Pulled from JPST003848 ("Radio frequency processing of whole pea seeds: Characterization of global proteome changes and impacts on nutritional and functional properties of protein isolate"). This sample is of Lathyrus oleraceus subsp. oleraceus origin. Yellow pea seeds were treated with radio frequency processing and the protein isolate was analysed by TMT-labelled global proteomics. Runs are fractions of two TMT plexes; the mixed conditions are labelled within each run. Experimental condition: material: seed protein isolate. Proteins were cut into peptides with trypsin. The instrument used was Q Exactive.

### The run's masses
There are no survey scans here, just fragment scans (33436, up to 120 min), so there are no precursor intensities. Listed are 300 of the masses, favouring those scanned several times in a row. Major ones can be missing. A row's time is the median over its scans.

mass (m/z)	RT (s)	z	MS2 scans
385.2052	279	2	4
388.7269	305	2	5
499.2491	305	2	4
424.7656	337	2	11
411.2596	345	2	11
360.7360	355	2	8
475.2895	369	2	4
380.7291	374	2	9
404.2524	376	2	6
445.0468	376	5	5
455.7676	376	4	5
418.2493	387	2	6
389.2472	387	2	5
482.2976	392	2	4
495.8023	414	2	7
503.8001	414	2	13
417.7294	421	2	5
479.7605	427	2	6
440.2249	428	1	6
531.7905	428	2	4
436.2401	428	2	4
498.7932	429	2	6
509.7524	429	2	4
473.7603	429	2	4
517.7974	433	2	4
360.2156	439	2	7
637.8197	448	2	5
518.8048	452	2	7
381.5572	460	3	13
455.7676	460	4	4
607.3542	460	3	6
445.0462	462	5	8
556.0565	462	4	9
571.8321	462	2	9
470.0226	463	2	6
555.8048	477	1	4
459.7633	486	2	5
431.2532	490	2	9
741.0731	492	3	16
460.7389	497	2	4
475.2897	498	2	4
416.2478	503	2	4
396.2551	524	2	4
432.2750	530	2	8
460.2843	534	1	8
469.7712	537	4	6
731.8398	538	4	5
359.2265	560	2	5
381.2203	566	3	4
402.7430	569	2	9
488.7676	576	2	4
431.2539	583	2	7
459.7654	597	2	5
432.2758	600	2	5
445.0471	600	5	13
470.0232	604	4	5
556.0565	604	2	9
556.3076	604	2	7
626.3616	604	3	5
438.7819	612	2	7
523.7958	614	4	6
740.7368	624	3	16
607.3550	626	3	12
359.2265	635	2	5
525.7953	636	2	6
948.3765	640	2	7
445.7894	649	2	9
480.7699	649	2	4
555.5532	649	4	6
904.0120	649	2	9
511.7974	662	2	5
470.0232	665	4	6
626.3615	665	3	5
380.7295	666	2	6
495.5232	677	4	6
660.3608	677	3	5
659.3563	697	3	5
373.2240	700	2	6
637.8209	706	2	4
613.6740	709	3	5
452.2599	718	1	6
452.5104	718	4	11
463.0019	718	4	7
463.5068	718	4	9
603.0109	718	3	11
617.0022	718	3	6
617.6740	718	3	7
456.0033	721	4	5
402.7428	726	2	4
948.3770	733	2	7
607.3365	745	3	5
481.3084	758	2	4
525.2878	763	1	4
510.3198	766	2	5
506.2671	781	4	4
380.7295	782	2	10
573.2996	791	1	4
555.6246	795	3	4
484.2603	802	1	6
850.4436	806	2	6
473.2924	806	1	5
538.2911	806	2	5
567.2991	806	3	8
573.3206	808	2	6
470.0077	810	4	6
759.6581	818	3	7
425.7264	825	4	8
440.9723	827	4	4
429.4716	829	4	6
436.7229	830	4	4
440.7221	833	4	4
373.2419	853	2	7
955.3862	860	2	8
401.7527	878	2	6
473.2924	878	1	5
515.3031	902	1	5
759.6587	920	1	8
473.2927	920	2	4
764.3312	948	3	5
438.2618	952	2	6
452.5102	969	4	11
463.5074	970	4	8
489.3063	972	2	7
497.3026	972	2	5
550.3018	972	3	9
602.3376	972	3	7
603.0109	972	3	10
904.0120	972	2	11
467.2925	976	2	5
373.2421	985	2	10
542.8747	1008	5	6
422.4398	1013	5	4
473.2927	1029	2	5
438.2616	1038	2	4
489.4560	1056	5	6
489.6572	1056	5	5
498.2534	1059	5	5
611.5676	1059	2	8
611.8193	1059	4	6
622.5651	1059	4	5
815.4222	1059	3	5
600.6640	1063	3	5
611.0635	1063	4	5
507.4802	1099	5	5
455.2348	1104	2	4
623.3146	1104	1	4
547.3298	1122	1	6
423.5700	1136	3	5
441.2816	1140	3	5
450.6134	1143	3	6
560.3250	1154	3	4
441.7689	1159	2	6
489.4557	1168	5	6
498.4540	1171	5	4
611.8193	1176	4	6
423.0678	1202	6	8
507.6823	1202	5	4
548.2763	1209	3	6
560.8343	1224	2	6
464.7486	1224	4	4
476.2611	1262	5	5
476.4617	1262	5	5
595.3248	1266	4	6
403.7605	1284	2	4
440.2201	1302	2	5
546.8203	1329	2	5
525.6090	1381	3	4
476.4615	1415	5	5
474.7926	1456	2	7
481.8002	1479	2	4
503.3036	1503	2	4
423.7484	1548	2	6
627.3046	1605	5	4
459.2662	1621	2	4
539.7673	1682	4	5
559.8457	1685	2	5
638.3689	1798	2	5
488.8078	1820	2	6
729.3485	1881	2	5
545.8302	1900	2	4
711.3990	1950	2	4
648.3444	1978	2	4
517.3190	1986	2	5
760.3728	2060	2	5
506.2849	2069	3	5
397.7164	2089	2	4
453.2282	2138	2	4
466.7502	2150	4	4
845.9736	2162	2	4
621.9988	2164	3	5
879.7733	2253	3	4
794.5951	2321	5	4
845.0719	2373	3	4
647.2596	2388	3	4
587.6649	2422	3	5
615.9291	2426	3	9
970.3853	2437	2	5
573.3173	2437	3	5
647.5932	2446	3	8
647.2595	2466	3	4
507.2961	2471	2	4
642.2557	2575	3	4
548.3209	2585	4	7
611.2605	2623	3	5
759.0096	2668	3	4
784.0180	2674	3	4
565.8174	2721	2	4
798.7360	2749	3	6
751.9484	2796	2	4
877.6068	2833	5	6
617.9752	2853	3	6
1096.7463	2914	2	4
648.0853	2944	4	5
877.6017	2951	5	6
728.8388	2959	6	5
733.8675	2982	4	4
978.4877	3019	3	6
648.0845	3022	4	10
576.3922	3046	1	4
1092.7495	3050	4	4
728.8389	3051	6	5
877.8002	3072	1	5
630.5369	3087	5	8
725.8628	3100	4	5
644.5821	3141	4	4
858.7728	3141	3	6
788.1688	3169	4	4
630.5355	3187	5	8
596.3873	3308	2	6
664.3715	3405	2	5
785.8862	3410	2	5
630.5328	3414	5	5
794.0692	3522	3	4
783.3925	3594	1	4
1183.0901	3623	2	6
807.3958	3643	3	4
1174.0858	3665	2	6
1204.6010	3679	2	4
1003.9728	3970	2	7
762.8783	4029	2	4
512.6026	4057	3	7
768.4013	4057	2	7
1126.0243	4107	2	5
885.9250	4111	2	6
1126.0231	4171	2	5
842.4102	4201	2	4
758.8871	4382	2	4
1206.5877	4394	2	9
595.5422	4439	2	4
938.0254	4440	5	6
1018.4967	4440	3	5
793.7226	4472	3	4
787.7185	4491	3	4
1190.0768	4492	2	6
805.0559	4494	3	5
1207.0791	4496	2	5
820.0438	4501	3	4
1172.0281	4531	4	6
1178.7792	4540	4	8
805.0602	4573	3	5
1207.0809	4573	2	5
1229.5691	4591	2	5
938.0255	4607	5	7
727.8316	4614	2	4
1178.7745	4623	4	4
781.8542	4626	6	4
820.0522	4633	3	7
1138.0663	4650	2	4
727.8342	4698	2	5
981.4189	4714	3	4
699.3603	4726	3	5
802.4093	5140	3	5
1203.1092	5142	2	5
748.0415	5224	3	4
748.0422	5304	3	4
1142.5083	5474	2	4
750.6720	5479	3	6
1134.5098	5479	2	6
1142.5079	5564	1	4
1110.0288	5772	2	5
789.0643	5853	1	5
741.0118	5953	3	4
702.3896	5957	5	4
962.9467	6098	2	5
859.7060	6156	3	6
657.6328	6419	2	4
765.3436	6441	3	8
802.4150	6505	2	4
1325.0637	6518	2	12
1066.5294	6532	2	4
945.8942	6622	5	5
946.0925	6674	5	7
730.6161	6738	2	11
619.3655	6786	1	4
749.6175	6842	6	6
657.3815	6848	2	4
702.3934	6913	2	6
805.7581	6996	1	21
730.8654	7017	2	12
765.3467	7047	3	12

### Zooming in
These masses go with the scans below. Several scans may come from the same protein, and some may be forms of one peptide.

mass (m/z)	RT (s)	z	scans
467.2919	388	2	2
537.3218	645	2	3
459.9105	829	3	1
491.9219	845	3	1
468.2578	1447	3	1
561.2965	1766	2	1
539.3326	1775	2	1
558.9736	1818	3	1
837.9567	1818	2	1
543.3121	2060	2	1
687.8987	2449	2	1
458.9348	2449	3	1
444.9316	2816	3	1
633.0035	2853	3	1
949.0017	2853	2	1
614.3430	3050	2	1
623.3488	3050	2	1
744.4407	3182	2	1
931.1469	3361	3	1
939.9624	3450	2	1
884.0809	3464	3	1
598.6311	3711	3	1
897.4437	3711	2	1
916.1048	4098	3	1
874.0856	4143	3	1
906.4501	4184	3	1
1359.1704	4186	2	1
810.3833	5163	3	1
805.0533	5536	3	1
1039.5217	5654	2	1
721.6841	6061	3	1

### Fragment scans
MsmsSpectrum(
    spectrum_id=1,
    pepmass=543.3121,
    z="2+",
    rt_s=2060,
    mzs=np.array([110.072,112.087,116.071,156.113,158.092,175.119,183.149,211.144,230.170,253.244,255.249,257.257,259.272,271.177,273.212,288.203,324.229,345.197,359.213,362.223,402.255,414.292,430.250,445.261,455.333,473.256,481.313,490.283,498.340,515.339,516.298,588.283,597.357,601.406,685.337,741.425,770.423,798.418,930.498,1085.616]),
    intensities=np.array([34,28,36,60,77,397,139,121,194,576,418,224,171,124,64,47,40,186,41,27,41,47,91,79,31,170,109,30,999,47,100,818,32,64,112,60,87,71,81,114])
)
Proposed peptide: [+229.1629]-DQDPILR
Conf.: very strong
Close rivals: nothing close
Source protein: 26S proteasome non-ATPase regulatory subunit 1 homolog (KIW84_070205, A0A9D4ZTB4)
Fragment assignments: imm(R-NH3) = 112.09, y1-NH3 = 158.09, y1 = 175.12, internal PI-CO = 183.15, internal PI = 211.14, cleaved tag = 230.17, y2-NH3 = 271.18, y2 = 288.20, internal PIL = 324.23, b1 = 345.20, a2 = 445.26, b2 = 473.26, y4-NH3 = 481.31, y4 = 498.34, b3 = 588.28, b4 = 685.34, y6 = 741.43, a5 = 770.42, b5 = 798.42, prec = 1085.62

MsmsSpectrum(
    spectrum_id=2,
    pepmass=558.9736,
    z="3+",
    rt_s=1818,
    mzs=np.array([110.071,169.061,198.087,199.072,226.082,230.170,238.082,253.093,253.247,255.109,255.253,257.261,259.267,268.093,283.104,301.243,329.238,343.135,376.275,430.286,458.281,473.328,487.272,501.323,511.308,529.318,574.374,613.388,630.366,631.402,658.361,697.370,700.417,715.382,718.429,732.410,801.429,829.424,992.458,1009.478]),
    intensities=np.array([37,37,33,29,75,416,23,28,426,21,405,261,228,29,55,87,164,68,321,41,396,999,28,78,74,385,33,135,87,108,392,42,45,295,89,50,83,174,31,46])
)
Proposed peptide: [+229.1629]-VEAEGNQSGTPK[+229.1629]
Conf.: very strong
Close rivals: nothing close
Source protein: Peptidyl-prolyl cis-trans isomerase (KIW84_054515, A0A9D4WVJ0)
Fragment assignments: cleaved tag = 230.17, a1 = 301.24, b1 = 329.24, y1 = 376.28, a2 = 430.29, b2 = 458.28, y2 = 473.33, a3 = 501.32, b3-H2O = 511.31, b3 = 529.32, y3 = 574.37, y4-H2O = 613.39, a4 = 630.37, y4 = 631.40, b4 = 658.36, b5-H2O = 697.37, y5-H2O = 700.42, b5 = 715.38, y5 = 718.43, a6 = 801.43, b6 = 829.42

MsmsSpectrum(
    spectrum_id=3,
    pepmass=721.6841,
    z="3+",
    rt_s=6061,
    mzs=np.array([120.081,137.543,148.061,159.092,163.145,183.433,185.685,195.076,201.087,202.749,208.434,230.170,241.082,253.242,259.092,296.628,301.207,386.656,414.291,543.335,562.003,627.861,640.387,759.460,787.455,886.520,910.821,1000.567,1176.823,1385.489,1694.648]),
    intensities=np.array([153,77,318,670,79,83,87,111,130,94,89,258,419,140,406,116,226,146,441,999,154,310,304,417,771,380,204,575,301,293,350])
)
Proposed peptide: [+229.1629]-AIEPFVNWLEEAEEEE
Conf.: very strong
Close rivals: nothing close
Source protein: W2 domain-containing protein (KIW84_033421, A0A9D4XVS8)
Fragment assignments: imm(F) = 120.08, y1 = 148.06, imm(W) = 159.09, internal EA = 201.09, cleaved tag = 230.17, y2-H2O = 259.09, b1 = 301.21, b2 = 414.29, b3 = 543.34, b4 = 640.39, a5 = 759.46, b5 = 787.46, b6 = 886.52, b7 = 1000.57

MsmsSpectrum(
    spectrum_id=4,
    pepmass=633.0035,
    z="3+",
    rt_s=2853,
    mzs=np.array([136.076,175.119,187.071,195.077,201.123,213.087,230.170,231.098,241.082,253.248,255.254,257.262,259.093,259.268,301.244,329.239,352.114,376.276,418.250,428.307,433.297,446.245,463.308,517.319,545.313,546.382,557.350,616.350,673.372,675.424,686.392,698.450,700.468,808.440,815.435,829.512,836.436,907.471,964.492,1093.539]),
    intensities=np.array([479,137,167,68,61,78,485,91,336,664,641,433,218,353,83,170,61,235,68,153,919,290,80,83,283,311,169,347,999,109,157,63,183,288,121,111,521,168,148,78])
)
Proposed peptide: [+229.1629]-SEVAGYAGEEELGK[+229.1629]
Conf.: very strong
Close rivals: nothing close
Source protein: Malate dehydrogenase (KIW84_044187, A0A9D5AQ33)
Fragment assignments: imm(Y) = 136.08, internal GE = 187.07, cleaved tag = 230.17, internal EE-CO = 231.10, internal EE-H2O = 241.08, internal EE = 259.09, y1 = 376.28, a2 = 418.25, y2 = 433.30, b2 = 446.25, a3 = 517.32, b3 = 545.31, y3 = 546.38, b4 = 616.35, b5 = 673.37, y4 = 675.42, a6 = 808.44, b6 = 836.44, b7 = 907.47, b8 = 964.49, b9 = 1093.54

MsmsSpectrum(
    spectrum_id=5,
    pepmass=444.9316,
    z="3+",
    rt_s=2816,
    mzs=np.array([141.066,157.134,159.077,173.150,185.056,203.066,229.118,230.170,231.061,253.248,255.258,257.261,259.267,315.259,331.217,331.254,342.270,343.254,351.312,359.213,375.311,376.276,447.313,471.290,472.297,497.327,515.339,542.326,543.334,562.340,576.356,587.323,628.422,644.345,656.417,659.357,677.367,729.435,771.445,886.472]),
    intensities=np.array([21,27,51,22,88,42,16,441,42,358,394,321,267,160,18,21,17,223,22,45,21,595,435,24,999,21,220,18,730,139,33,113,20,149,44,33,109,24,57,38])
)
Proposed peptide: [+229.1629]-ELDGLEAK[+229.1629]
Conf.: very strong
Close rivals: nothing close
Source protein: argininosuccinate synthase (KIW84_042023, A0A9D4XBQ5)
Fragment assignments: cleaved tag = 230.17, a1 = 331.22, b1 = 359.21, y1 = 376.28, y2 = 447.31, b2 = 472.30, y3 = 576.36, b3 = 587.32, b4 = 644.35, y5-NH3 = 729.44, b6 = 886.47

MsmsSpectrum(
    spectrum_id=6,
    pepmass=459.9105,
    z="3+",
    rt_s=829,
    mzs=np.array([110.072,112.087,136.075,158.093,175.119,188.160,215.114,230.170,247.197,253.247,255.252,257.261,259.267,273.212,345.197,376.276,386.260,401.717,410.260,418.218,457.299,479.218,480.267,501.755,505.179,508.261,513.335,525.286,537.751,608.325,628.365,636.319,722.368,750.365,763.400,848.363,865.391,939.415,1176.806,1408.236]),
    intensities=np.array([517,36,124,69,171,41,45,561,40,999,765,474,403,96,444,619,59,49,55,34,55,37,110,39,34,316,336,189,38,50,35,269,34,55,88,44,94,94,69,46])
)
Proposed peptide: [+229.1629]-DYQNDHK[+229.1629]
Conf.: very strong
Close rivals: nothing close
Source protein: Uncharacterized protein (KIW84_043896, A0A9D4XIS5)
Fragment assignments: imm(H) = 110.07, imm(Y) = 136.08, cleaved tag = 230.17, b1 = 345.20, y1 = 376.28, a2 = 480.27, b2 = 508.26, y2 = 513.34, a3 = 608.33, y3 = 628.37, b3 = 636.32, a4 = 722.37, b4 = 750.37, b5-NH3 = 848.36, b5 = 865.39

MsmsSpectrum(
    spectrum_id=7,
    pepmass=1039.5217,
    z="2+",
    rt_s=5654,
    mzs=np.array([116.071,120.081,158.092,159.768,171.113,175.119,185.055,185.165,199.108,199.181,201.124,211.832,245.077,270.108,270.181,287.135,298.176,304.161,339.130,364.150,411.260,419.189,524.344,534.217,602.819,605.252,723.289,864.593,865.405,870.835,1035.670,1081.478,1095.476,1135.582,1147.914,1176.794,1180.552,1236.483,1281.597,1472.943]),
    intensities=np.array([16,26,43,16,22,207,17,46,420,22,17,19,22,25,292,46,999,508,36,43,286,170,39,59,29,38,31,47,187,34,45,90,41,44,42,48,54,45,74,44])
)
Proposed peptide: [+42.0106]-GVVIIDGTTVTDFIADDER
Conf.: very strong
Close rivals: nothing close
Source protein: EF-hand domain-containing protein (KIW84_044709, A0A9D4XIE0)
Fragment assignments: imm(F) = 120.08, y1-NH3 = 158.09, a2 = 171.11, y1 = 175.12, b2 = 199.11, internal TV = 201.12, internal DE = 245.08, a3 = 270.18, y2-NH3 = 287.14, b3 = 298.18, y2 = 304.16, internal TDF = 364.15, b4 = 411.26, y3 = 419.19, b5 = 524.34, y4 = 534.22, y5 = 605.25, y7 = 865.41, y9 = 1081.48, y10 = 1180.55, y11 = 1281.60

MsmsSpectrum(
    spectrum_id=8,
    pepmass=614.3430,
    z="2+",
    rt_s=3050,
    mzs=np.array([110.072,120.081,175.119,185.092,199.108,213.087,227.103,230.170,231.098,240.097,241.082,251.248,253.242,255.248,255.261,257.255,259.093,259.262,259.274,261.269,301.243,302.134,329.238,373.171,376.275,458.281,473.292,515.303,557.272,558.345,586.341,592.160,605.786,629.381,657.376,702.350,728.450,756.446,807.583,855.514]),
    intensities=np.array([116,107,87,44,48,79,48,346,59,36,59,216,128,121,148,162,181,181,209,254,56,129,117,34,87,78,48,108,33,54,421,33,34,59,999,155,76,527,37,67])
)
Proposed peptide: [+229.1629]-VEGAAVVAAT[-18.0106]E
Conf.: weak
Close rivals: [+229.1629]-VEGAAVVAATE[-18.0106], very weak
The fragments leave the site open.
Source protein: DUF3700 domain-containing protein (KIW84_014940, A0A9D5BPD9)
Fragment assignments (best match): y2-H2O = 213.09, cleaved tag = 230.17, y2 = 231.10, a1 = 301.24, y3 = 302.13, b1 = 329.24, y4 = 373.17, b2 = 458.28, b3 = 515.30, a4 = 558.35, b4 = 586.34, a5 = 629.38, b5 = 657.38, a6 = 728.45, b6 = 756.45, b7 = 855.51

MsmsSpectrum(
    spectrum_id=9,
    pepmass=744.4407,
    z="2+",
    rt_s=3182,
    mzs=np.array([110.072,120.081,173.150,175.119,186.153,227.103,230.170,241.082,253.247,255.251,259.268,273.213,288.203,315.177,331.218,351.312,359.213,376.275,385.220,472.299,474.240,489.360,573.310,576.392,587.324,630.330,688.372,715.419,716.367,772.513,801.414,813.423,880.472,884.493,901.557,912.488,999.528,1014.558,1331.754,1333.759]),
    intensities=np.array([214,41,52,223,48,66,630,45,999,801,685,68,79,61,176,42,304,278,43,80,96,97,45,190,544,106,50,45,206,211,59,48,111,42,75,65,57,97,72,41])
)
Proposed peptide: [+229.1629]-ELDEPVSLK[+229.1629]
Conf.: very strong
Close rivals: nothing close
Source protein: Calnexin homolog (KIW84_071049, A0A9D4ZT44)
Fragment assignments: cleaved tag = 230.17, a1 = 331.22, b1 = 359.21, y1 = 376.28, b2 = 472.30, y2 = 489.36, y3 = 576.39, b3 = 587.32, a4 = 688.37, b4 = 716.37, y5 = 772.51, b5 = 813.42, a6 = 884.49, y6 = 901.56, b6 = 912.49, b7 = 999.53

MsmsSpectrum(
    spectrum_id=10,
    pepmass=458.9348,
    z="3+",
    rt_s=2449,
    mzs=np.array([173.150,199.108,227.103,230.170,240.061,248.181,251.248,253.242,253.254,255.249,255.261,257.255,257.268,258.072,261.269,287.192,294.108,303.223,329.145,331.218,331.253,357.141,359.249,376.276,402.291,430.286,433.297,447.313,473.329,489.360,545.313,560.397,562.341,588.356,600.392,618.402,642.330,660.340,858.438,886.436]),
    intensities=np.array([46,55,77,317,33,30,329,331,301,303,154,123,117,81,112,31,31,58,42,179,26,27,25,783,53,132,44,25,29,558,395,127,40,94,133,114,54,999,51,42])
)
Proposed peptide: [+229.1629]-TVDDPEIK[+229.1629]
Conf.: very strong
Close rivals: nothing close
Source protein: ERBB-3 BINDING PROTEIN 1 (KIW84_056729, A0A9D4X406)
Fragment assignments: internal PE-CO = 199.11, internal PE = 227.10, cleaved tag = 230.17, a1 = 303.22, b1 = 331.22, y1-NH3 = 359.25, y1 = 376.28, a2 = 402.29, b2 = 430.29, y2 = 489.36, b3 = 545.31, y3-H2O = 600.39, y3 = 618.40, b4-H2O = 642.33, b4 = 660.34, a6 = 858.44, b6 = 886.44

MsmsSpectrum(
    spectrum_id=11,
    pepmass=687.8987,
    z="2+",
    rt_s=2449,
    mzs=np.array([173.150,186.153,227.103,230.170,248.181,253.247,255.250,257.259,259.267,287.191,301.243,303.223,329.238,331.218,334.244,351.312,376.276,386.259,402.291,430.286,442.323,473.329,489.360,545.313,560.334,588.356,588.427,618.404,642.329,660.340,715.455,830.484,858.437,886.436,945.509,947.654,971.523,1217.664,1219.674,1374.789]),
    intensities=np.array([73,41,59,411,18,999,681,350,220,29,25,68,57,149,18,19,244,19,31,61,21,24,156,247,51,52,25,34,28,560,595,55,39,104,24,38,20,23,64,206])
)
The same neutral mass as scan 10, in a different charge state and at about the same time. The peaks in common include that scan's b1, b2, b3, b4, b6, y1, y2 and y3.
Proposed peptide: [+229.1629]-TVDDPEIK[+229.1629]
Conf.: very strong
Close rivals: nothing close
Source protein: ERBB-3 BINDING PROTEIN 1 (KIW84_056729, A0A9D4X406)
Fragment assignments: cleaved tag = 230.17, a1 = 303.22, b1 = 331.22, y1 = 376.28, a2 = 402.29, b2 = 430.29, y2 = 489.36, b3 = 545.31, y3 = 618.40, b4-H2O = 642.33, b4 = 660.34, y4 = 715.46, y5 = 830.48, a6 = 858.44, b6 = 886.44, y6 = 945.51, prec = 1374.79

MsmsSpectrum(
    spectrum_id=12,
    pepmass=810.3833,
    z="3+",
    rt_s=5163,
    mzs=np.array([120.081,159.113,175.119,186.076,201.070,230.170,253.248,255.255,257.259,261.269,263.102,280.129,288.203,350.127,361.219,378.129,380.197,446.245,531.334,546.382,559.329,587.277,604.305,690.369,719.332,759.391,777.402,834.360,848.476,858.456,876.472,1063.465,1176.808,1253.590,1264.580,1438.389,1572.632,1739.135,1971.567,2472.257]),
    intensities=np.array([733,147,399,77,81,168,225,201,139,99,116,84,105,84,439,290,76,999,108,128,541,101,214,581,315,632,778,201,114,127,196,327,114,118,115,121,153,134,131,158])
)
Proposed peptide: [+229.1629]-TDIMSVFDDLTQDDQDSVR
Conf.: very strong
Close rivals: nothing close
Source protein: a variant or close relative of Phosphatase PP2A regulatory subunit A/Splicing factor 3B subunit 1-like HEAT repeat domain-containing protein (KIW84_066139, A0A9D4WGY5)
Fragment assignments: imm(F) = 120.08, y1 = 175.12, cleaved tag = 230.17, internal FD = 263.10, y3 = 361.22, internal FDD = 378.13, b2 = 446.25, a3 = 531.33, b3 = 559.33, y5-NH3 = 587.28, y5 = 604.31, b4 = 690.37, y6 = 719.33, b5-H2O = 759.39, b5 = 777.40, y7 = 834.36, a6 = 848.48, b6-H2O = 858.46, b6 = 876.47, y9 = 1063.47, b9 = 1253.59

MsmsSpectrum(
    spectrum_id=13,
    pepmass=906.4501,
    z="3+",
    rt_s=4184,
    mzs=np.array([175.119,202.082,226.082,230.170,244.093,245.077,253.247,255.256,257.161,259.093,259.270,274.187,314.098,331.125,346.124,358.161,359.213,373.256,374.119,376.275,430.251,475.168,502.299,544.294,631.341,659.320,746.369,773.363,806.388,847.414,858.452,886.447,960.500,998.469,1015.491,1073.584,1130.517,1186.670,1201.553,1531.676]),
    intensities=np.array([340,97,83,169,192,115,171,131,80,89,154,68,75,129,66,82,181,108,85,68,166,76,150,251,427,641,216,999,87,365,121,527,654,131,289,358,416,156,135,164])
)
Proposed peptide: [+229.1629]-EANDNLEDASNELILTDEEVVR
Conf.: very strong
Close rivals: nothing close
Source protein: Prefoldin subunit 4 (KIW84_063926, A0A9D4WCY2)
Fragment assignments: y1 = 175.12, internal SN = 202.08, internal NE-H2O = 226.08, cleaved tag = 230.17, internal NE = 244.09, internal ED = 245.08, y2-NH3 = 257.16, internal EE = 259.09, y2 = 274.19, internal SNE = 331.13, internal TDE = 346.12, internal LED = 358.16, b1 = 359.21, y3 = 373.26, internal DEE = 374.12, b2 = 430.25, internal TDEE = 475.17, y4 = 502.30, b3 = 544.29, y5 = 631.34, b4 = 659.32, y6 = 746.37, b5 = 773.36, y7 = 847.41, a6 = 858.45, b6 = 886.45, y8 = 960.50, b7-NH3 = 998.47, b7 = 1015.49, y9 = 1073.58, b8 = 1130.52, y10 = 1186.67, b9 = 1201.55, b12 = 1531.68

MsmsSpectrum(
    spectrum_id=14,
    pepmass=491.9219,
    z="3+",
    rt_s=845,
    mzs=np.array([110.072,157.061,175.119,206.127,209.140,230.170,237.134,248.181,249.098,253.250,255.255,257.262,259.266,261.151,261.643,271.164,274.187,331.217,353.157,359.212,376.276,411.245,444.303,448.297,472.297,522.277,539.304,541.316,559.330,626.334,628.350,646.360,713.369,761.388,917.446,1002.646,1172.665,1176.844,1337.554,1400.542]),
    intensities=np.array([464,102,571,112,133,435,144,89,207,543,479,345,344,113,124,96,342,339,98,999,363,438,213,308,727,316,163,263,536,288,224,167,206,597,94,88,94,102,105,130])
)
Proposed peptide: [+229.1629]-ELSSDSSQHVR
Conf.: very strong
Close rivals: nothing close
Source protein: Phosphatase PP2A regulatory subunit A/Splicing factor 3B subunit 1-like HEAT repeat domain-containing protein (KIW84_066139, A0A9D4WGY5)
Fragment assignments: imm(H) = 110.07, y1 = 175.12, y3 2+ = 206.13, internal HV-CO = 209.14, cleaved tag = 230.17, internal HV = 237.13, y4-NH3 2+ = 261.64, y2 = 274.19, a1 = 331.22, internal SQH = 353.16, b1 = 359.21, y3 = 411.25, a2 = 444.30, b2 = 472.30, y4-NH3 = 522.28, y4 = 539.30, b3-H2O = 541.32, b3 = 559.33, y5 = 626.33, b4-H2O = 628.35, b4 = 646.36, y6 = 713.37, b5 = 761.39, b7-H2O = 917.45

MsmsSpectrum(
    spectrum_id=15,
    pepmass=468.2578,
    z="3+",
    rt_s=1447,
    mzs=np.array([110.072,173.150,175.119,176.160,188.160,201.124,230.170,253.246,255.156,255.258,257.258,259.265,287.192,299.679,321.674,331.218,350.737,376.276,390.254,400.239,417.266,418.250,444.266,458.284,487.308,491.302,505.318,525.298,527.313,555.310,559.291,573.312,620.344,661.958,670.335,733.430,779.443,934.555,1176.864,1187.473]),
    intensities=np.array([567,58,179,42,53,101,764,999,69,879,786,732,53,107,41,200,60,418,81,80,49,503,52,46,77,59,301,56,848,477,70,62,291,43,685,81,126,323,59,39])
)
Proposed peptide: [+229.1629]-TSHDLDEK[+229.1629]
Conf.: very strong
Close rivals: nothing close
Source protein: GTD-binding domain-containing protein (KIW84_077089, A0A9D5A4G1)
Fragment assignments: imm(H) = 110.07, cleaved tag = 230.17, b1 = 331.22, y1 = 376.28, a2 = 390.25, b2-H2O = 400.24, b2 = 418.25, y2-H2O = 487.31, y2 = 505.32, a3 = 527.31, b3 = 555.31, y3 = 620.34, b4 = 670.34, y4 = 733.43

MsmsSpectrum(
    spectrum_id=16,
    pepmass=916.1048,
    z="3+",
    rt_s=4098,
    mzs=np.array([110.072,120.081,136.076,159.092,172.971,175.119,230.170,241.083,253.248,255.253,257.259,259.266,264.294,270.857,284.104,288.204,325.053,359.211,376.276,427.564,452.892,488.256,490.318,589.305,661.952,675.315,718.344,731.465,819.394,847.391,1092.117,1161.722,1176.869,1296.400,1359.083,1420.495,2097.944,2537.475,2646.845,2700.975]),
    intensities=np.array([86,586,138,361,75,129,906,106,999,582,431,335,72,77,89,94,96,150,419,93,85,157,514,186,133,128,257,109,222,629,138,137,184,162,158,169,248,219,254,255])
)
Proposed peptide: [+229.1629]-EETEEFNFSEEDWNQLNK[+229.1629]
Conf.: strong
Close rivals: nothing close
Source protein: PH domain-containing protein (KIW84_025116, A0A9D4YHF3)
Fragment assignments: imm(F) = 120.08, imm(W) = 159.09, cleaved tag = 230.17, b1 = 359.21, y1 = 376.28, b2 = 488.26, y2 = 490.32, b3 = 589.31, b4 = 718.34, y4 = 731.47, a5 = 819.39, b5 = 847.39

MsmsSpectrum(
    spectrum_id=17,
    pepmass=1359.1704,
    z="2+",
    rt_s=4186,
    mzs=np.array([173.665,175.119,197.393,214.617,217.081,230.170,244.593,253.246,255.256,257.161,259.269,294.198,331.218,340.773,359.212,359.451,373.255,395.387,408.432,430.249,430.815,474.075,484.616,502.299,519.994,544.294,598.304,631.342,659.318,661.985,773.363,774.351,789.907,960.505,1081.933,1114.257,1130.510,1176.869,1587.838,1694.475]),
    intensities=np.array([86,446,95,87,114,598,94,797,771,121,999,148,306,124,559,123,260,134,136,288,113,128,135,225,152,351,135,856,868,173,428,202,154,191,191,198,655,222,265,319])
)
The same neutral mass as scan 13, in a different charge state and at about the same time. The peaks in common include that scan's b4, b5, b8, y1, y3, y4, y5 and y8.
Proposed peptide: [+229.1629]-EANDNLEDASNELILTDEEVVR
Conf.: very strong
Close rivals: nothing close
Source protein: Prefoldin subunit 4 (KIW84_063926, A0A9D4WCY2)
Fragment assignments: y1 = 175.12, internal TD = 217.08, cleaved tag = 230.17, y2-NH3 = 257.16, a1 = 331.22, b1 = 359.21, y3 = 373.26, b2 = 430.25, y4 = 502.30, b3 = 544.29, y5 = 631.34, b4 = 659.32, b5 = 773.36, y8 = 960.51, b8 = 1130.51, y14 = 1587.84

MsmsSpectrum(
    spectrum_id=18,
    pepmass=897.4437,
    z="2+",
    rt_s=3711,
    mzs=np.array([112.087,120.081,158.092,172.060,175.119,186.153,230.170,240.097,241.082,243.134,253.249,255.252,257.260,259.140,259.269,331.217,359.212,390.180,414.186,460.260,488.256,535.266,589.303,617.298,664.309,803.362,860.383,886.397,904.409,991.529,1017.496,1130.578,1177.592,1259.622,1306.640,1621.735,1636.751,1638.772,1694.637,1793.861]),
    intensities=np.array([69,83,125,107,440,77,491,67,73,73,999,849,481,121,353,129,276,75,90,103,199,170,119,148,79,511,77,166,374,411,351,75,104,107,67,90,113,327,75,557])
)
Proposed peptide: [+229.1629]-EEEADTLIEQMTR
Conf.: very strong
Close rivals: nothing close
Source protein: 26S proteasome non-ATPase regulatory subunit 1 homolog (KIW84_070205, A0A9D4ZTB4)
Fragment assignments: imm(R-NH3) = 112.09, y1-NH3 = 158.09, y1 = 175.12, cleaved tag = 230.17, internal IE = 243.13, y2-NH3 = 259.14, a1 = 331.22, b1 = 359.21, y3-NH3 = 390.18, a2 = 460.26, b2 = 488.26, y4 = 535.27, y10 2+ = 589.30, b3 = 617.30, y5 = 664.31, b5 = 803.36, b6-H2O = 886.40, b6 = 904.41, y8 = 991.53, b7 = 1017.50, b8 = 1130.58, y10 = 1177.59, b9 = 1259.62, y11 = 1306.64

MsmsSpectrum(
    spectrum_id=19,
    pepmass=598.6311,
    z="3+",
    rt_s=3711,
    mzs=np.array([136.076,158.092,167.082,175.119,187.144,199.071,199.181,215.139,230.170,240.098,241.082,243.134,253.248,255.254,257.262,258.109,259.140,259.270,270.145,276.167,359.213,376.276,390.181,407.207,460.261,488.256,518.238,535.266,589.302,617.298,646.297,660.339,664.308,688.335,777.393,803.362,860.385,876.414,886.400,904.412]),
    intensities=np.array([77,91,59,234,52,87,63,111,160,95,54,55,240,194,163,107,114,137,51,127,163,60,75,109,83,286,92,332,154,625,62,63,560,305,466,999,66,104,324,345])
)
The same neutral mass as scan 18, in a different charge state and at about the same time. Recurring here: scan 18's b2, b3, b5, b6, y1, y4, y5 and y10 2+.
Proposed peptide: [+229.1629]-EEEADTLIEQMTR
Conf.: very strong
Close rivals: nothing close
Source protein: 26S proteasome non-ATPase regulatory subunit 1 homolog (KIW84_070205, A0A9D4ZTB4)
Fragment assignments: y1-NH3 = 158.09, y1 = 175.12, internal TL-CO = 187.14, internal TL = 215.14, cleaved tag = 230.17, internal EQ-H2O = 240.10, internal IE = 243.13, internal EQ = 258.11, y2-NH3 = 259.14, y2 = 276.17, b1 = 359.21, y3-NH3 = 390.18, y3 = 407.21, a2 = 460.26, b2 = 488.26, y4-NH3 = 518.24, y4 = 535.27, y10 2+ = 589.30, b3 = 617.30, y5-H2O = 646.30, a4 = 660.34, y5 = 664.31, b4 = 688.34, y6 = 777.39, b5 = 803.36, a6 = 876.41, b6-H2O = 886.40, b6 = 904.41

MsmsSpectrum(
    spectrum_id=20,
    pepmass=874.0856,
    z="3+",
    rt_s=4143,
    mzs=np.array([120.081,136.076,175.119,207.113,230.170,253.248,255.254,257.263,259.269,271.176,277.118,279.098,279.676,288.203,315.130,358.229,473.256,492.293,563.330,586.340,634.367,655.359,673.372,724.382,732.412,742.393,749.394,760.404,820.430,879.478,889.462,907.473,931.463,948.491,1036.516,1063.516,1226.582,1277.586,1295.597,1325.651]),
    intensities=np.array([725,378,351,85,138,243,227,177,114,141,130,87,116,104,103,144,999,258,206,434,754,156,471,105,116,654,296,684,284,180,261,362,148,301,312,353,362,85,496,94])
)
Proposed peptide: [+229.1629]-QDISSFEGSDVYDQADAAGFIR
Conf.: very strong
Close rivals: nothing close
Source protein: argininosuccinate synthase (KIW84_042023, A0A9D4XBQ5)
Fragment assignments: imm(F) = 120.08, imm(Y) = 136.08, y1 = 175.12, cleaved tag = 230.17, y2-NH3 = 271.18, internal FE = 277.12, internal YD = 279.10, y2 = 288.20, internal DQA = 315.13, b1 = 358.23, b2 = 473.26, y4 = 492.29, y5 = 563.33, b3 = 586.34, y6 = 634.37, b4-H2O = 655.36, b4 = 673.37, a5 = 732.41, b5-H2O = 742.39, y7 = 749.39, b5 = 760.40, y8 = 820.43, a6 = 879.48, b6-H2O = 889.46, b6 = 907.47, y9-NH3 = 931.46, y9 = 948.49, b7 = 1036.52, y10 = 1063.52, y11 = 1226.58, b10-H2O = 1277.59, b10 = 1295.60, y12 = 1325.65

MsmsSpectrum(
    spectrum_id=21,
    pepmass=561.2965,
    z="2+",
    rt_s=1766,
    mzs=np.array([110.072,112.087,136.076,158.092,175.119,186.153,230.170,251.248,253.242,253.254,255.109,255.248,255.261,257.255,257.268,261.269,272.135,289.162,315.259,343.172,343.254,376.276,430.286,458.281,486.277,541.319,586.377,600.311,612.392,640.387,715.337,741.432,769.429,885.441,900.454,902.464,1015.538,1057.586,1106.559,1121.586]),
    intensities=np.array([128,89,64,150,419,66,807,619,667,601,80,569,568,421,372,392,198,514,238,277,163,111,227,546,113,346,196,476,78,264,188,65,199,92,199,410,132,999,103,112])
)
Proposed peptide: [+229.1629]-IDM[+15.9949]VENR
Conf.: very strong
Close rivals: nothing close
Source protein: argininosuccinate synthase (KIW84_042023, A0A9D4XBQ5)
Fragment assignments: imm(R-NH3) = 112.09, y1-NH3 = 158.09, y1 = 175.12, cleaved tag = 230.17, y2-NH3 = 272.14, y2 = 289.16, a1 = 315.26, b1 = 343.25, a2 = 430.29, b2 = 458.28, b3-CH4SO = 541.32, y5-CH4SO = 600.31, b4-CH4SO = 640.39, y6-CH4SO = 715.34, b5-CH4SO = 769.43, prec = 1121.59

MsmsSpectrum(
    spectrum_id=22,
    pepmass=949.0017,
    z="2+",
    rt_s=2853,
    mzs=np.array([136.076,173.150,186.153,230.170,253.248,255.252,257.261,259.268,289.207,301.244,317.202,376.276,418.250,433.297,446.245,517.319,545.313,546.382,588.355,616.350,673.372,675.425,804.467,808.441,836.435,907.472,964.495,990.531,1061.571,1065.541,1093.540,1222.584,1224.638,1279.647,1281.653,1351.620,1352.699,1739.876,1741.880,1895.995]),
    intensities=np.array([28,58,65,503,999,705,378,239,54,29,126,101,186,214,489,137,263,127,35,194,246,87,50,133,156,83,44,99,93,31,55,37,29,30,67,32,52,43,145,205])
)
Same neutral mass as scan 4, in a different charge state and at about the same time. The peaks in common include scan 4's b6, b7, b8, b9, y1, y2, y3 and y4.
Proposed peptide: [+229.1629]-SEVAGYAGEEELGK[+229.1629]
Conf.: very strong
Close rivals: nothing close
Source protein: Malate dehydrogenase (KIW84_044187, A0A9D5AQ33)
Fragment assignments: imm(Y) = 136.08, cleaved tag = 230.17, a1 = 289.21, b1 = 317.20, y1 = 376.28, a2 = 418.25, y2 = 433.30, b2 = 446.25, a3 = 517.32, b3 = 545.31, y3 = 546.38, a4 = 588.36, b4 = 616.35, b5 = 673.37, y4 = 675.43, y5 = 804.47, a6 = 808.44, b6 = 836.44, b7 = 907.47, b8 = 964.50, y7 = 990.53, y8 = 1061.57, a9 = 1065.54, b9 = 1093.54, b10 = 1222.58, y9 = 1224.64, y10 = 1281.65, b11 = 1351.62, y11 = 1352.70

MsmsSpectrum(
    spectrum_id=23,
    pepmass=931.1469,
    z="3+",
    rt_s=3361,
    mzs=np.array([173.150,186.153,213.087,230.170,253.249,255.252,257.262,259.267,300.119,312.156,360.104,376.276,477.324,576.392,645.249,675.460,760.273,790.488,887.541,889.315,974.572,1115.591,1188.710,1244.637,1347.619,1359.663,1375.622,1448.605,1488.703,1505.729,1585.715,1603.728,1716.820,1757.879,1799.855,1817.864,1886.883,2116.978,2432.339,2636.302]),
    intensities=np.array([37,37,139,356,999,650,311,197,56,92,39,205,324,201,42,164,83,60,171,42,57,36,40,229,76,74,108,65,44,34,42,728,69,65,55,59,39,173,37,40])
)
Proposed peptide: [+42.0106]-SDDERDEK[+229.1629]ELDLTSPDVVTK[+229.1629]
Conf.: very strong
Close rivals: nothing close
Source protein: ERBB-3 BINDING PROTEIN 1 (KIW84_056729, A0A9D4X406)
Fragment assignments: internal PD = 213.09, cleaved tag = 230.17, internal SPD = 300.12, internal PDV = 312.16, b3 = 360.10, y1 = 376.28, y2 = 477.32, y3 = 576.39, b5 = 645.25, y4 = 675.46, b6 = 760.27, y5 = 790.49, y6 = 887.54, b7 = 889.32, y7 = 974.57, y9 = 1188.71, a9 = 1347.62, b9 = 1375.62, b10 = 1488.70, b11-H2O = 1585.72, b11 = 1603.73, b12 = 1716.82, b13-H2O = 1799.86, b13 = 1817.86, b14-H2O = 1886.88, b16 = 2116.98, y17 = 2432.34

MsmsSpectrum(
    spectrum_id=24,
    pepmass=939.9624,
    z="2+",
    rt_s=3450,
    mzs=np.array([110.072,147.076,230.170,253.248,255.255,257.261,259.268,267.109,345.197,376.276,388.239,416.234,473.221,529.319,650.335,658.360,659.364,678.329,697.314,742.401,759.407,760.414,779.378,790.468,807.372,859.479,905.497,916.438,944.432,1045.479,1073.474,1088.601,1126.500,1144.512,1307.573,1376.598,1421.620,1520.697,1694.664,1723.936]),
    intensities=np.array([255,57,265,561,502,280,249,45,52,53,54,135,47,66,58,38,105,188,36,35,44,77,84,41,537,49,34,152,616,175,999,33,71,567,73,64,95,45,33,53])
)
Proposed peptide: [+229.1629]-DFGEEHEAYNVVLQ
Conf.: very strong
Close rivals: nothing close
Source protein: 40S ribosomal protein S12 (KIW84_076957, A0A9D4VXW1)
Fragment assignments: imm(H) = 110.07, y1 = 147.08, cleaved tag = 230.17, internal EH = 267.11, b1 = 345.20, a4 = 650.34, b4 = 678.33, a5 = 779.38, b5 = 807.37, a6 = 916.44, b6 = 944.43, a7 = 1045.48, b7 = 1073.47, b8-H2O = 1126.50, b8 = 1144.51, b9 = 1307.57, b10 = 1421.62, b11 = 1520.70

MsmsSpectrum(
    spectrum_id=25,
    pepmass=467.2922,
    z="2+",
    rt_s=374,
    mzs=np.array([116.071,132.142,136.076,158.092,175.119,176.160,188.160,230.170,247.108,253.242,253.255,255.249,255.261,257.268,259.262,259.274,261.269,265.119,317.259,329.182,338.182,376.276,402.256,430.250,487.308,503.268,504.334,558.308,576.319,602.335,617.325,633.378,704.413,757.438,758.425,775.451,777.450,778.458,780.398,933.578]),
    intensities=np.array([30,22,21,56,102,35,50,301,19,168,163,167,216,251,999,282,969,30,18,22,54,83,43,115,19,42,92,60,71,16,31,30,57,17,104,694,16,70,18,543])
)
Proposed peptide: not identified

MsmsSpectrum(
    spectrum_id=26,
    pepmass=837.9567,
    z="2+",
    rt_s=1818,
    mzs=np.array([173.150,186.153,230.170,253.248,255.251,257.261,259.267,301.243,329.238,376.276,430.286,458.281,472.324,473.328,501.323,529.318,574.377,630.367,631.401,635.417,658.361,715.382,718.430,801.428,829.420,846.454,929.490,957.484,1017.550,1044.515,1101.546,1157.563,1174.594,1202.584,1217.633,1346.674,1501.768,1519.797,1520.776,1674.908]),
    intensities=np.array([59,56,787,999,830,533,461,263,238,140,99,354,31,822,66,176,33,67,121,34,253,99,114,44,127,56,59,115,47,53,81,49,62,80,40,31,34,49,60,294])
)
Same neutral mass as scan 2, at another charge and at about the same time. Shared peaks include scan 2's b4, b5, b6, y1, y2, y3, y4 and y5.
Proposed peptide: [+229.1629]-VEAEGNQSGTPK[+229.1629]
Conf.: very strong
Close rivals: nothing close
Source protein: Peptidyl-prolyl cis-trans isomerase (KIW84_054515, A0A9D4WVJ0)
Fragment assignments: cleaved tag = 230.17, a1 = 301.24, b1 = 329.24, y1 = 376.28, a2 = 430.29, b2 = 458.28, y2 = 473.33, a3 = 501.32, b3 = 529.32, y3 = 574.38, a4 = 630.37, y4 = 631.40, b4 = 658.36, b5 = 715.38, y5 = 718.43, a6 = 801.43, b6 = 829.42, a7 = 929.49, b7 = 957.48, y8 = 1017.55, b8 = 1044.52, b9 = 1101.55, a10 = 1174.59, b10 = 1202.58, y10 = 1217.63, y11 = 1346.67, prec = 1674.91

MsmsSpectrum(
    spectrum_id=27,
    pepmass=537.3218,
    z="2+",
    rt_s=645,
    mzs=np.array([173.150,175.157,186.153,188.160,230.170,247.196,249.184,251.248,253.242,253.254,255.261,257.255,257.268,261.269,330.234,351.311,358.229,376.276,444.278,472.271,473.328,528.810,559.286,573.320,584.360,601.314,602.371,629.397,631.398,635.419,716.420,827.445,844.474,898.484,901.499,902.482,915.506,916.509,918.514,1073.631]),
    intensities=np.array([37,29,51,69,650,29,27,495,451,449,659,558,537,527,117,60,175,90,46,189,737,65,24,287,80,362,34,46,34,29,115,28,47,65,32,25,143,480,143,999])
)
Proposed peptide: no confident match

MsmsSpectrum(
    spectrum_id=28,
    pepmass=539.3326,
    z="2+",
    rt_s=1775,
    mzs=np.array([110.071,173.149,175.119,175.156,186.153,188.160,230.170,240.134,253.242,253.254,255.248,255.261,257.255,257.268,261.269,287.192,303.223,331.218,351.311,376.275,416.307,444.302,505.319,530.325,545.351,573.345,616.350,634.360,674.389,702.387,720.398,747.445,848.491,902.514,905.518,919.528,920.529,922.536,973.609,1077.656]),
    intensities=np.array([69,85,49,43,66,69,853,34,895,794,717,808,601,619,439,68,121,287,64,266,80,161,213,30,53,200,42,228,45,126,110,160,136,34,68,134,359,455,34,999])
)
Proposed peptide: [+229.1629]-TTTTLRR
Conf.: moderate
Close rivals: nothing close
Source protein: Beta-amyrin synthase (OSCPSY, Q9LRH8), if the peptide is right
Fragment assignments: y1 = 175.12, cleaved tag = 230.17, a1 = 303.22, b1 = 331.22, y3 = 444.30, a3 = 505.32, prec-H2O 2+ = 530.33, y4 = 545.35, b4-H2O = 616.35, b4 = 634.36, b5 = 747.45, prec = 1077.66

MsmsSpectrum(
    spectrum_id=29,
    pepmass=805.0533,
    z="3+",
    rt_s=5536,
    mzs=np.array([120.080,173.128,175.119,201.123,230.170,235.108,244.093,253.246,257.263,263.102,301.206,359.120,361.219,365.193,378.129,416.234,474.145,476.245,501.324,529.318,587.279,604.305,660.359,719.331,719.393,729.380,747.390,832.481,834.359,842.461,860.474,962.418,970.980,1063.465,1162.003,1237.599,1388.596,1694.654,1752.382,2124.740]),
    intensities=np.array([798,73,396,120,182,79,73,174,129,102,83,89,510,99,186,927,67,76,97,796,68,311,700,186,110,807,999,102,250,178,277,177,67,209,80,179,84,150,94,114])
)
Proposed peptide: [+229.1629]-ADIMSIFDDLTQDDQDSVR
Conf.: very strong
Close rivals: nothing close
Source protein: Phosphatase PP2A regulatory subunit A/Splicing factor 3B subunit 1-like HEAT repeat domain-containing protein (KIW84_066139, A0A9D4WGY5)
Fragment assignments: imm(F) = 120.08, internal SI-CO = 173.13, y1 = 175.12, internal SI = 201.12, cleaved tag = 230.17, internal FD-CO = 235.11, internal QD = 244.09, internal FD = 263.10, b1 = 301.21, internal QDD = 359.12, y3 = 361.22, internal FDD = 378.13, b2 = 416.23, internal DDQD = 474.15, y4 = 476.25, a3 = 501.32, b3 = 529.32, y5-NH3 = 587.28, y5 = 604.31, b4 = 660.36, y6 = 719.33, a5 = 719.39, b5-H2O = 729.38, b5 = 747.39, a6 = 832.48, y7 = 834.36, b6-H2O = 842.46, b6 = 860.47, y8 = 962.42, y9 = 1063.47, b9 = 1237.60, y12-H2O = 1388.60

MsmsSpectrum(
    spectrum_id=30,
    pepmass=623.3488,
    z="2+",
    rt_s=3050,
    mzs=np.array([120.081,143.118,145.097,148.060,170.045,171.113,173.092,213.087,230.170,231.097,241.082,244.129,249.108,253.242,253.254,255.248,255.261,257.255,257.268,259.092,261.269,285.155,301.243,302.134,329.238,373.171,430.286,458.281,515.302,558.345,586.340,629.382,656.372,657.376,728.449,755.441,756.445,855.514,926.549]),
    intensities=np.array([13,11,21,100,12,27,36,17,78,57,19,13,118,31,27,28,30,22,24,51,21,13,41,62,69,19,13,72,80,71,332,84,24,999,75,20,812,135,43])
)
Proposed peptide: [+229.1629]-VEGAAVVAATE
Conf.: very strong
Close rivals: nothing close
Source protein: DUF3700 domain-containing protein (KIW84_014940, A0A9D5BPD9)
Fragment assignments: internal AV-CO = 143.12, internal AT-CO = 145.10, y1 = 148.06, internal AV = 171.11, internal AT = 173.09, cleaved tag = 230.17, y2-H2O = 231.10, internal AAT = 244.13, y2 = 249.11, a1 = 301.24, y3-H2O = 302.13, b1 = 329.24, y4-H2O = 373.17, a2 = 430.29, b2 = 458.28, b3 = 515.30, a4 = 558.35, b4 = 586.34, a5 = 629.38, b5 = 657.38, a6 = 728.45, b6 = 756.45, b7 = 855.51, b8 = 926.55

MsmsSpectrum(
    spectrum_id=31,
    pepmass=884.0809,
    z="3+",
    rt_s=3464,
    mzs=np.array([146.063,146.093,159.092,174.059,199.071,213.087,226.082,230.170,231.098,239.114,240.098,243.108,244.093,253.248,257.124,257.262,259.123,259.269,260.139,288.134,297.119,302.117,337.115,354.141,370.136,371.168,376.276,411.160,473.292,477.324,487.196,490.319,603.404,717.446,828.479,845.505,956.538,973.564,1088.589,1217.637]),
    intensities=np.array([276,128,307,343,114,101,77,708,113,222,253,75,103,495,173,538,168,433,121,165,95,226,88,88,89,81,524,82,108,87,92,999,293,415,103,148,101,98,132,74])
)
Proposed peptide: [+42.0106]-MQQGGGSETEVTWEDQQNINK[+229.1629]
Conf.: very strong
Close rivals: nothing close
Source protein: Prefoldin subunit 4 (KIW84_063926, A0A9D4WCY2)
Fragment assignments: a1 = 146.06, imm(W) = 159.09, b1 = 174.06, internal ET-H2O = 213.09, cleaved tag = 230.17, internal ET = 231.10, internal QN = 243.11, internal DQ = 244.09, internal QQ = 257.12, internal TW-CO = 260.14, internal TW = 288.13, b2 = 302.12, internal QQN = 371.17, y1 = 376.28, y2-NH3 = 473.29, b4 = 487.20, y2 = 490.32, y3 = 603.40, y4 = 717.45, y5-NH3 = 828.48, y5 = 845.51, y6-NH3 = 956.54, y6 = 973.56, y7 = 1088.59, y8 = 1217.64

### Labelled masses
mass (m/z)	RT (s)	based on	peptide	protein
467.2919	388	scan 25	unknown	-
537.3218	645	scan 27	unknown	-
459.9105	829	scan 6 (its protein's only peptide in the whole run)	[+229.1629]-DYQNDHK[+229.1629]	Uncharacterized protein (A0A9D4XIS5) (rests on one peptide)
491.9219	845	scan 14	[+229.1629]-ELSSDSSQHVR	Phosphatase PP2A regulatory subunit A/Splicing factor 3B subunit 1-like HEAT repeat domain-containing protein (A0A9D4WGY5)
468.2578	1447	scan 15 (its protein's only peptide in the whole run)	[+229.1629]-TSHDLDEK[+229.1629]	GTD-binding domain-containing protein (A0A9D5A4G1) (rests on one peptide)
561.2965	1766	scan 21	[+229.1629]-IDM[+15.9949]VENR	argininosuccinate synthase (A0A9D4XBQ5)
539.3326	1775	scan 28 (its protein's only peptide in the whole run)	[+229.1629]-TTTTLRR (uncertain)	OSCPSY, if the peptide is right (rests on one peptide)
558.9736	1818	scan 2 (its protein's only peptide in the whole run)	[+229.1629]-VEAEGNQSGTPK[+229.1629]	Peptidyl-prolyl cis-trans isomerase (A0A9D4WVJ0) (rests on one peptide)
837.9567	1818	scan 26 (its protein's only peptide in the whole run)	[+229.1629]-VEAEGNQSGTPK[+229.1629]	Peptidyl-prolyl cis-trans isomerase (A0A9D4WVJ0) (rests on one peptide)
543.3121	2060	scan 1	[+229.1629]-DQDPILR	26S proteasome non-ATPase regulatory subunit 1 homolog (A0A9D4ZTB4)
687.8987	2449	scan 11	[+229.1629]-TVDDPEIK[+229.1629]	ERBB-3 BINDING PROTEIN 1 (A0A9D4X406)
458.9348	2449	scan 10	[+229.1629]-TVDDPEIK[+229.1629]	ERBB-3 BINDING PROTEIN 1 (A0A9D4X406)
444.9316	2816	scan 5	[+229.1629]-ELDGLEAK[+229.1629]	argininosuccinate synthase (A0A9D4XBQ5)
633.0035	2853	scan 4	[+229.1629]-SEVAGYAGEEELGK[+229.1629]	Malate dehydrogenase (A0A9D5AQ33)
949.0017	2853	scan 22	[+229.1629]-SEVAGYAGEEELGK[+229.1629]	Malate dehydrogenase (A0A9D5AQ33)
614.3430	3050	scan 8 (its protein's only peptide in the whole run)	[+229.1629]-VEGAAVVAAT[-18.0106]E (site uncertain)	DUF3700 domain-containing protein (A0A9D5BPD9) (rests on one peptide)
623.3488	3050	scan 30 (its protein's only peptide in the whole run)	[+229.1629]-VEGAAVVAATE	DUF3700 domain-containing protein (A0A9D5BPD9) (rests on one peptide)
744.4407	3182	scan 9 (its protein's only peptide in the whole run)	[+229.1629]-ELDEPVSLK[+229.1629]	Calnexin homolog (A0A9D4ZT44) (rests on one peptide)
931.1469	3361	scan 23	[+42.0106]-SDDERDEK[+229.1629]ELDLTSPDVVTK[+229.1629]	ERBB-3 BINDING PROTEIN 1 (A0A9D4X406)
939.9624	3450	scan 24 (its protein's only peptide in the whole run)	[+229.1629]-DFGEEHEAYNVVLQ	40S ribosomal protein S12 (A0A9D4VXW1) (rests on one peptide)
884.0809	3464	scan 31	[+42.0106]-MQQGGGSETEVTWEDQQNINK[+229.1629]	Prefoldin subunit 4 (A0A9D4WCY2)
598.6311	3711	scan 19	[+229.1629]-EEEADTLIEQMTR	26S proteasome non-ATPase regulatory subunit 1 homolog (A0A9D4ZTB4)
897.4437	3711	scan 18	[+229.1629]-EEEADTLIEQMTR	26S proteasome non-ATPase regulatory subunit 1 homolog (A0A9D4ZTB4)
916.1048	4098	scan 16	[+229.1629]-EETEEFNFSEEDWNQLNK[+229.1629]	PH domain-containing protein (A0A9D4YHF3)
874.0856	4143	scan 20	[+229.1629]-QDISSFEGSDVYDQADAAGFIR	argininosuccinate synthase (A0A9D4XBQ5)
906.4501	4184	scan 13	[+229.1629]-EANDNLEDASNELILTDEEVVR	Prefoldin subunit 4 (A0A9D4WCY2)
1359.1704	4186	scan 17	[+229.1629]-EANDNLEDASNELILTDEEVVR	Prefoldin subunit 4 (A0A9D4WCY2)
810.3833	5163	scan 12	[+229.1629]-TDIMSVFDDLTQDDQDSVR	a variant or close relative of Phosphatase PP2A regulatory subunit A/Splicing factor 3B subunit 1-like HEAT repeat domain-containing protein (A0A9D4WGY5)
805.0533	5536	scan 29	[+229.1629]-ADIMSIFDDLTQDDQDSVR	Phosphatase PP2A regulatory subunit A/Splicing factor 3B subunit 1-like HEAT repeat domain-containing protein (A0A9D4WGY5)
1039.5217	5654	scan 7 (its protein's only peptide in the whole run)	[+42.0106]-GVVIIDGTTVTDFIADDER	EF-hand domain-containing protein (A0A9D4XIE0) (rests on one peptide)
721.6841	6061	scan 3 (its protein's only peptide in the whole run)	[+229.1629]-AIEPFVNWLEEAEEEE	W2 domain-containing protein (A0A9D4XVS8) (rests on one peptide)

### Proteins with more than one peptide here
- Scans 1, 18 and 19: 2 peptides of 26S proteasome non-ATPase regulatory subunit 1 homolog (KIW84_070205, A0A9D4ZTB4). These scans cover residues 575-594 of its 1005 residues.
- Scans 5, 20 and 21: 3 peptides of argininosuccinate synthase (KIW84_042023, A0A9D4XBQ5). These scans cover residues 121-128, 335-341 and 441-462 of its 478 residues.
- Scans 10, 11 and 23: 2 peptides of ERBB-3 BINDING PROTEIN 1 (KIW84_056729, A0A9D4X406). These scans cover residues 2-21 and 342-349 of its 396 residues.
- Scans 12, 14 and 29: 3 peptides of Phosphatase PP2A regulatory subunit A/Splicing factor 3B subunit 1-like HEAT repeat domain-containing protein (KIW84_066139, A0A9D4WGY5) or of its close relatives.
- Scans 13, 17 and 31: 2 peptides of Prefoldin subunit 4 (KIW84_063926, A0A9D4WCY2). These scans cover residues 1-21 and 41-62 of its 126 residues.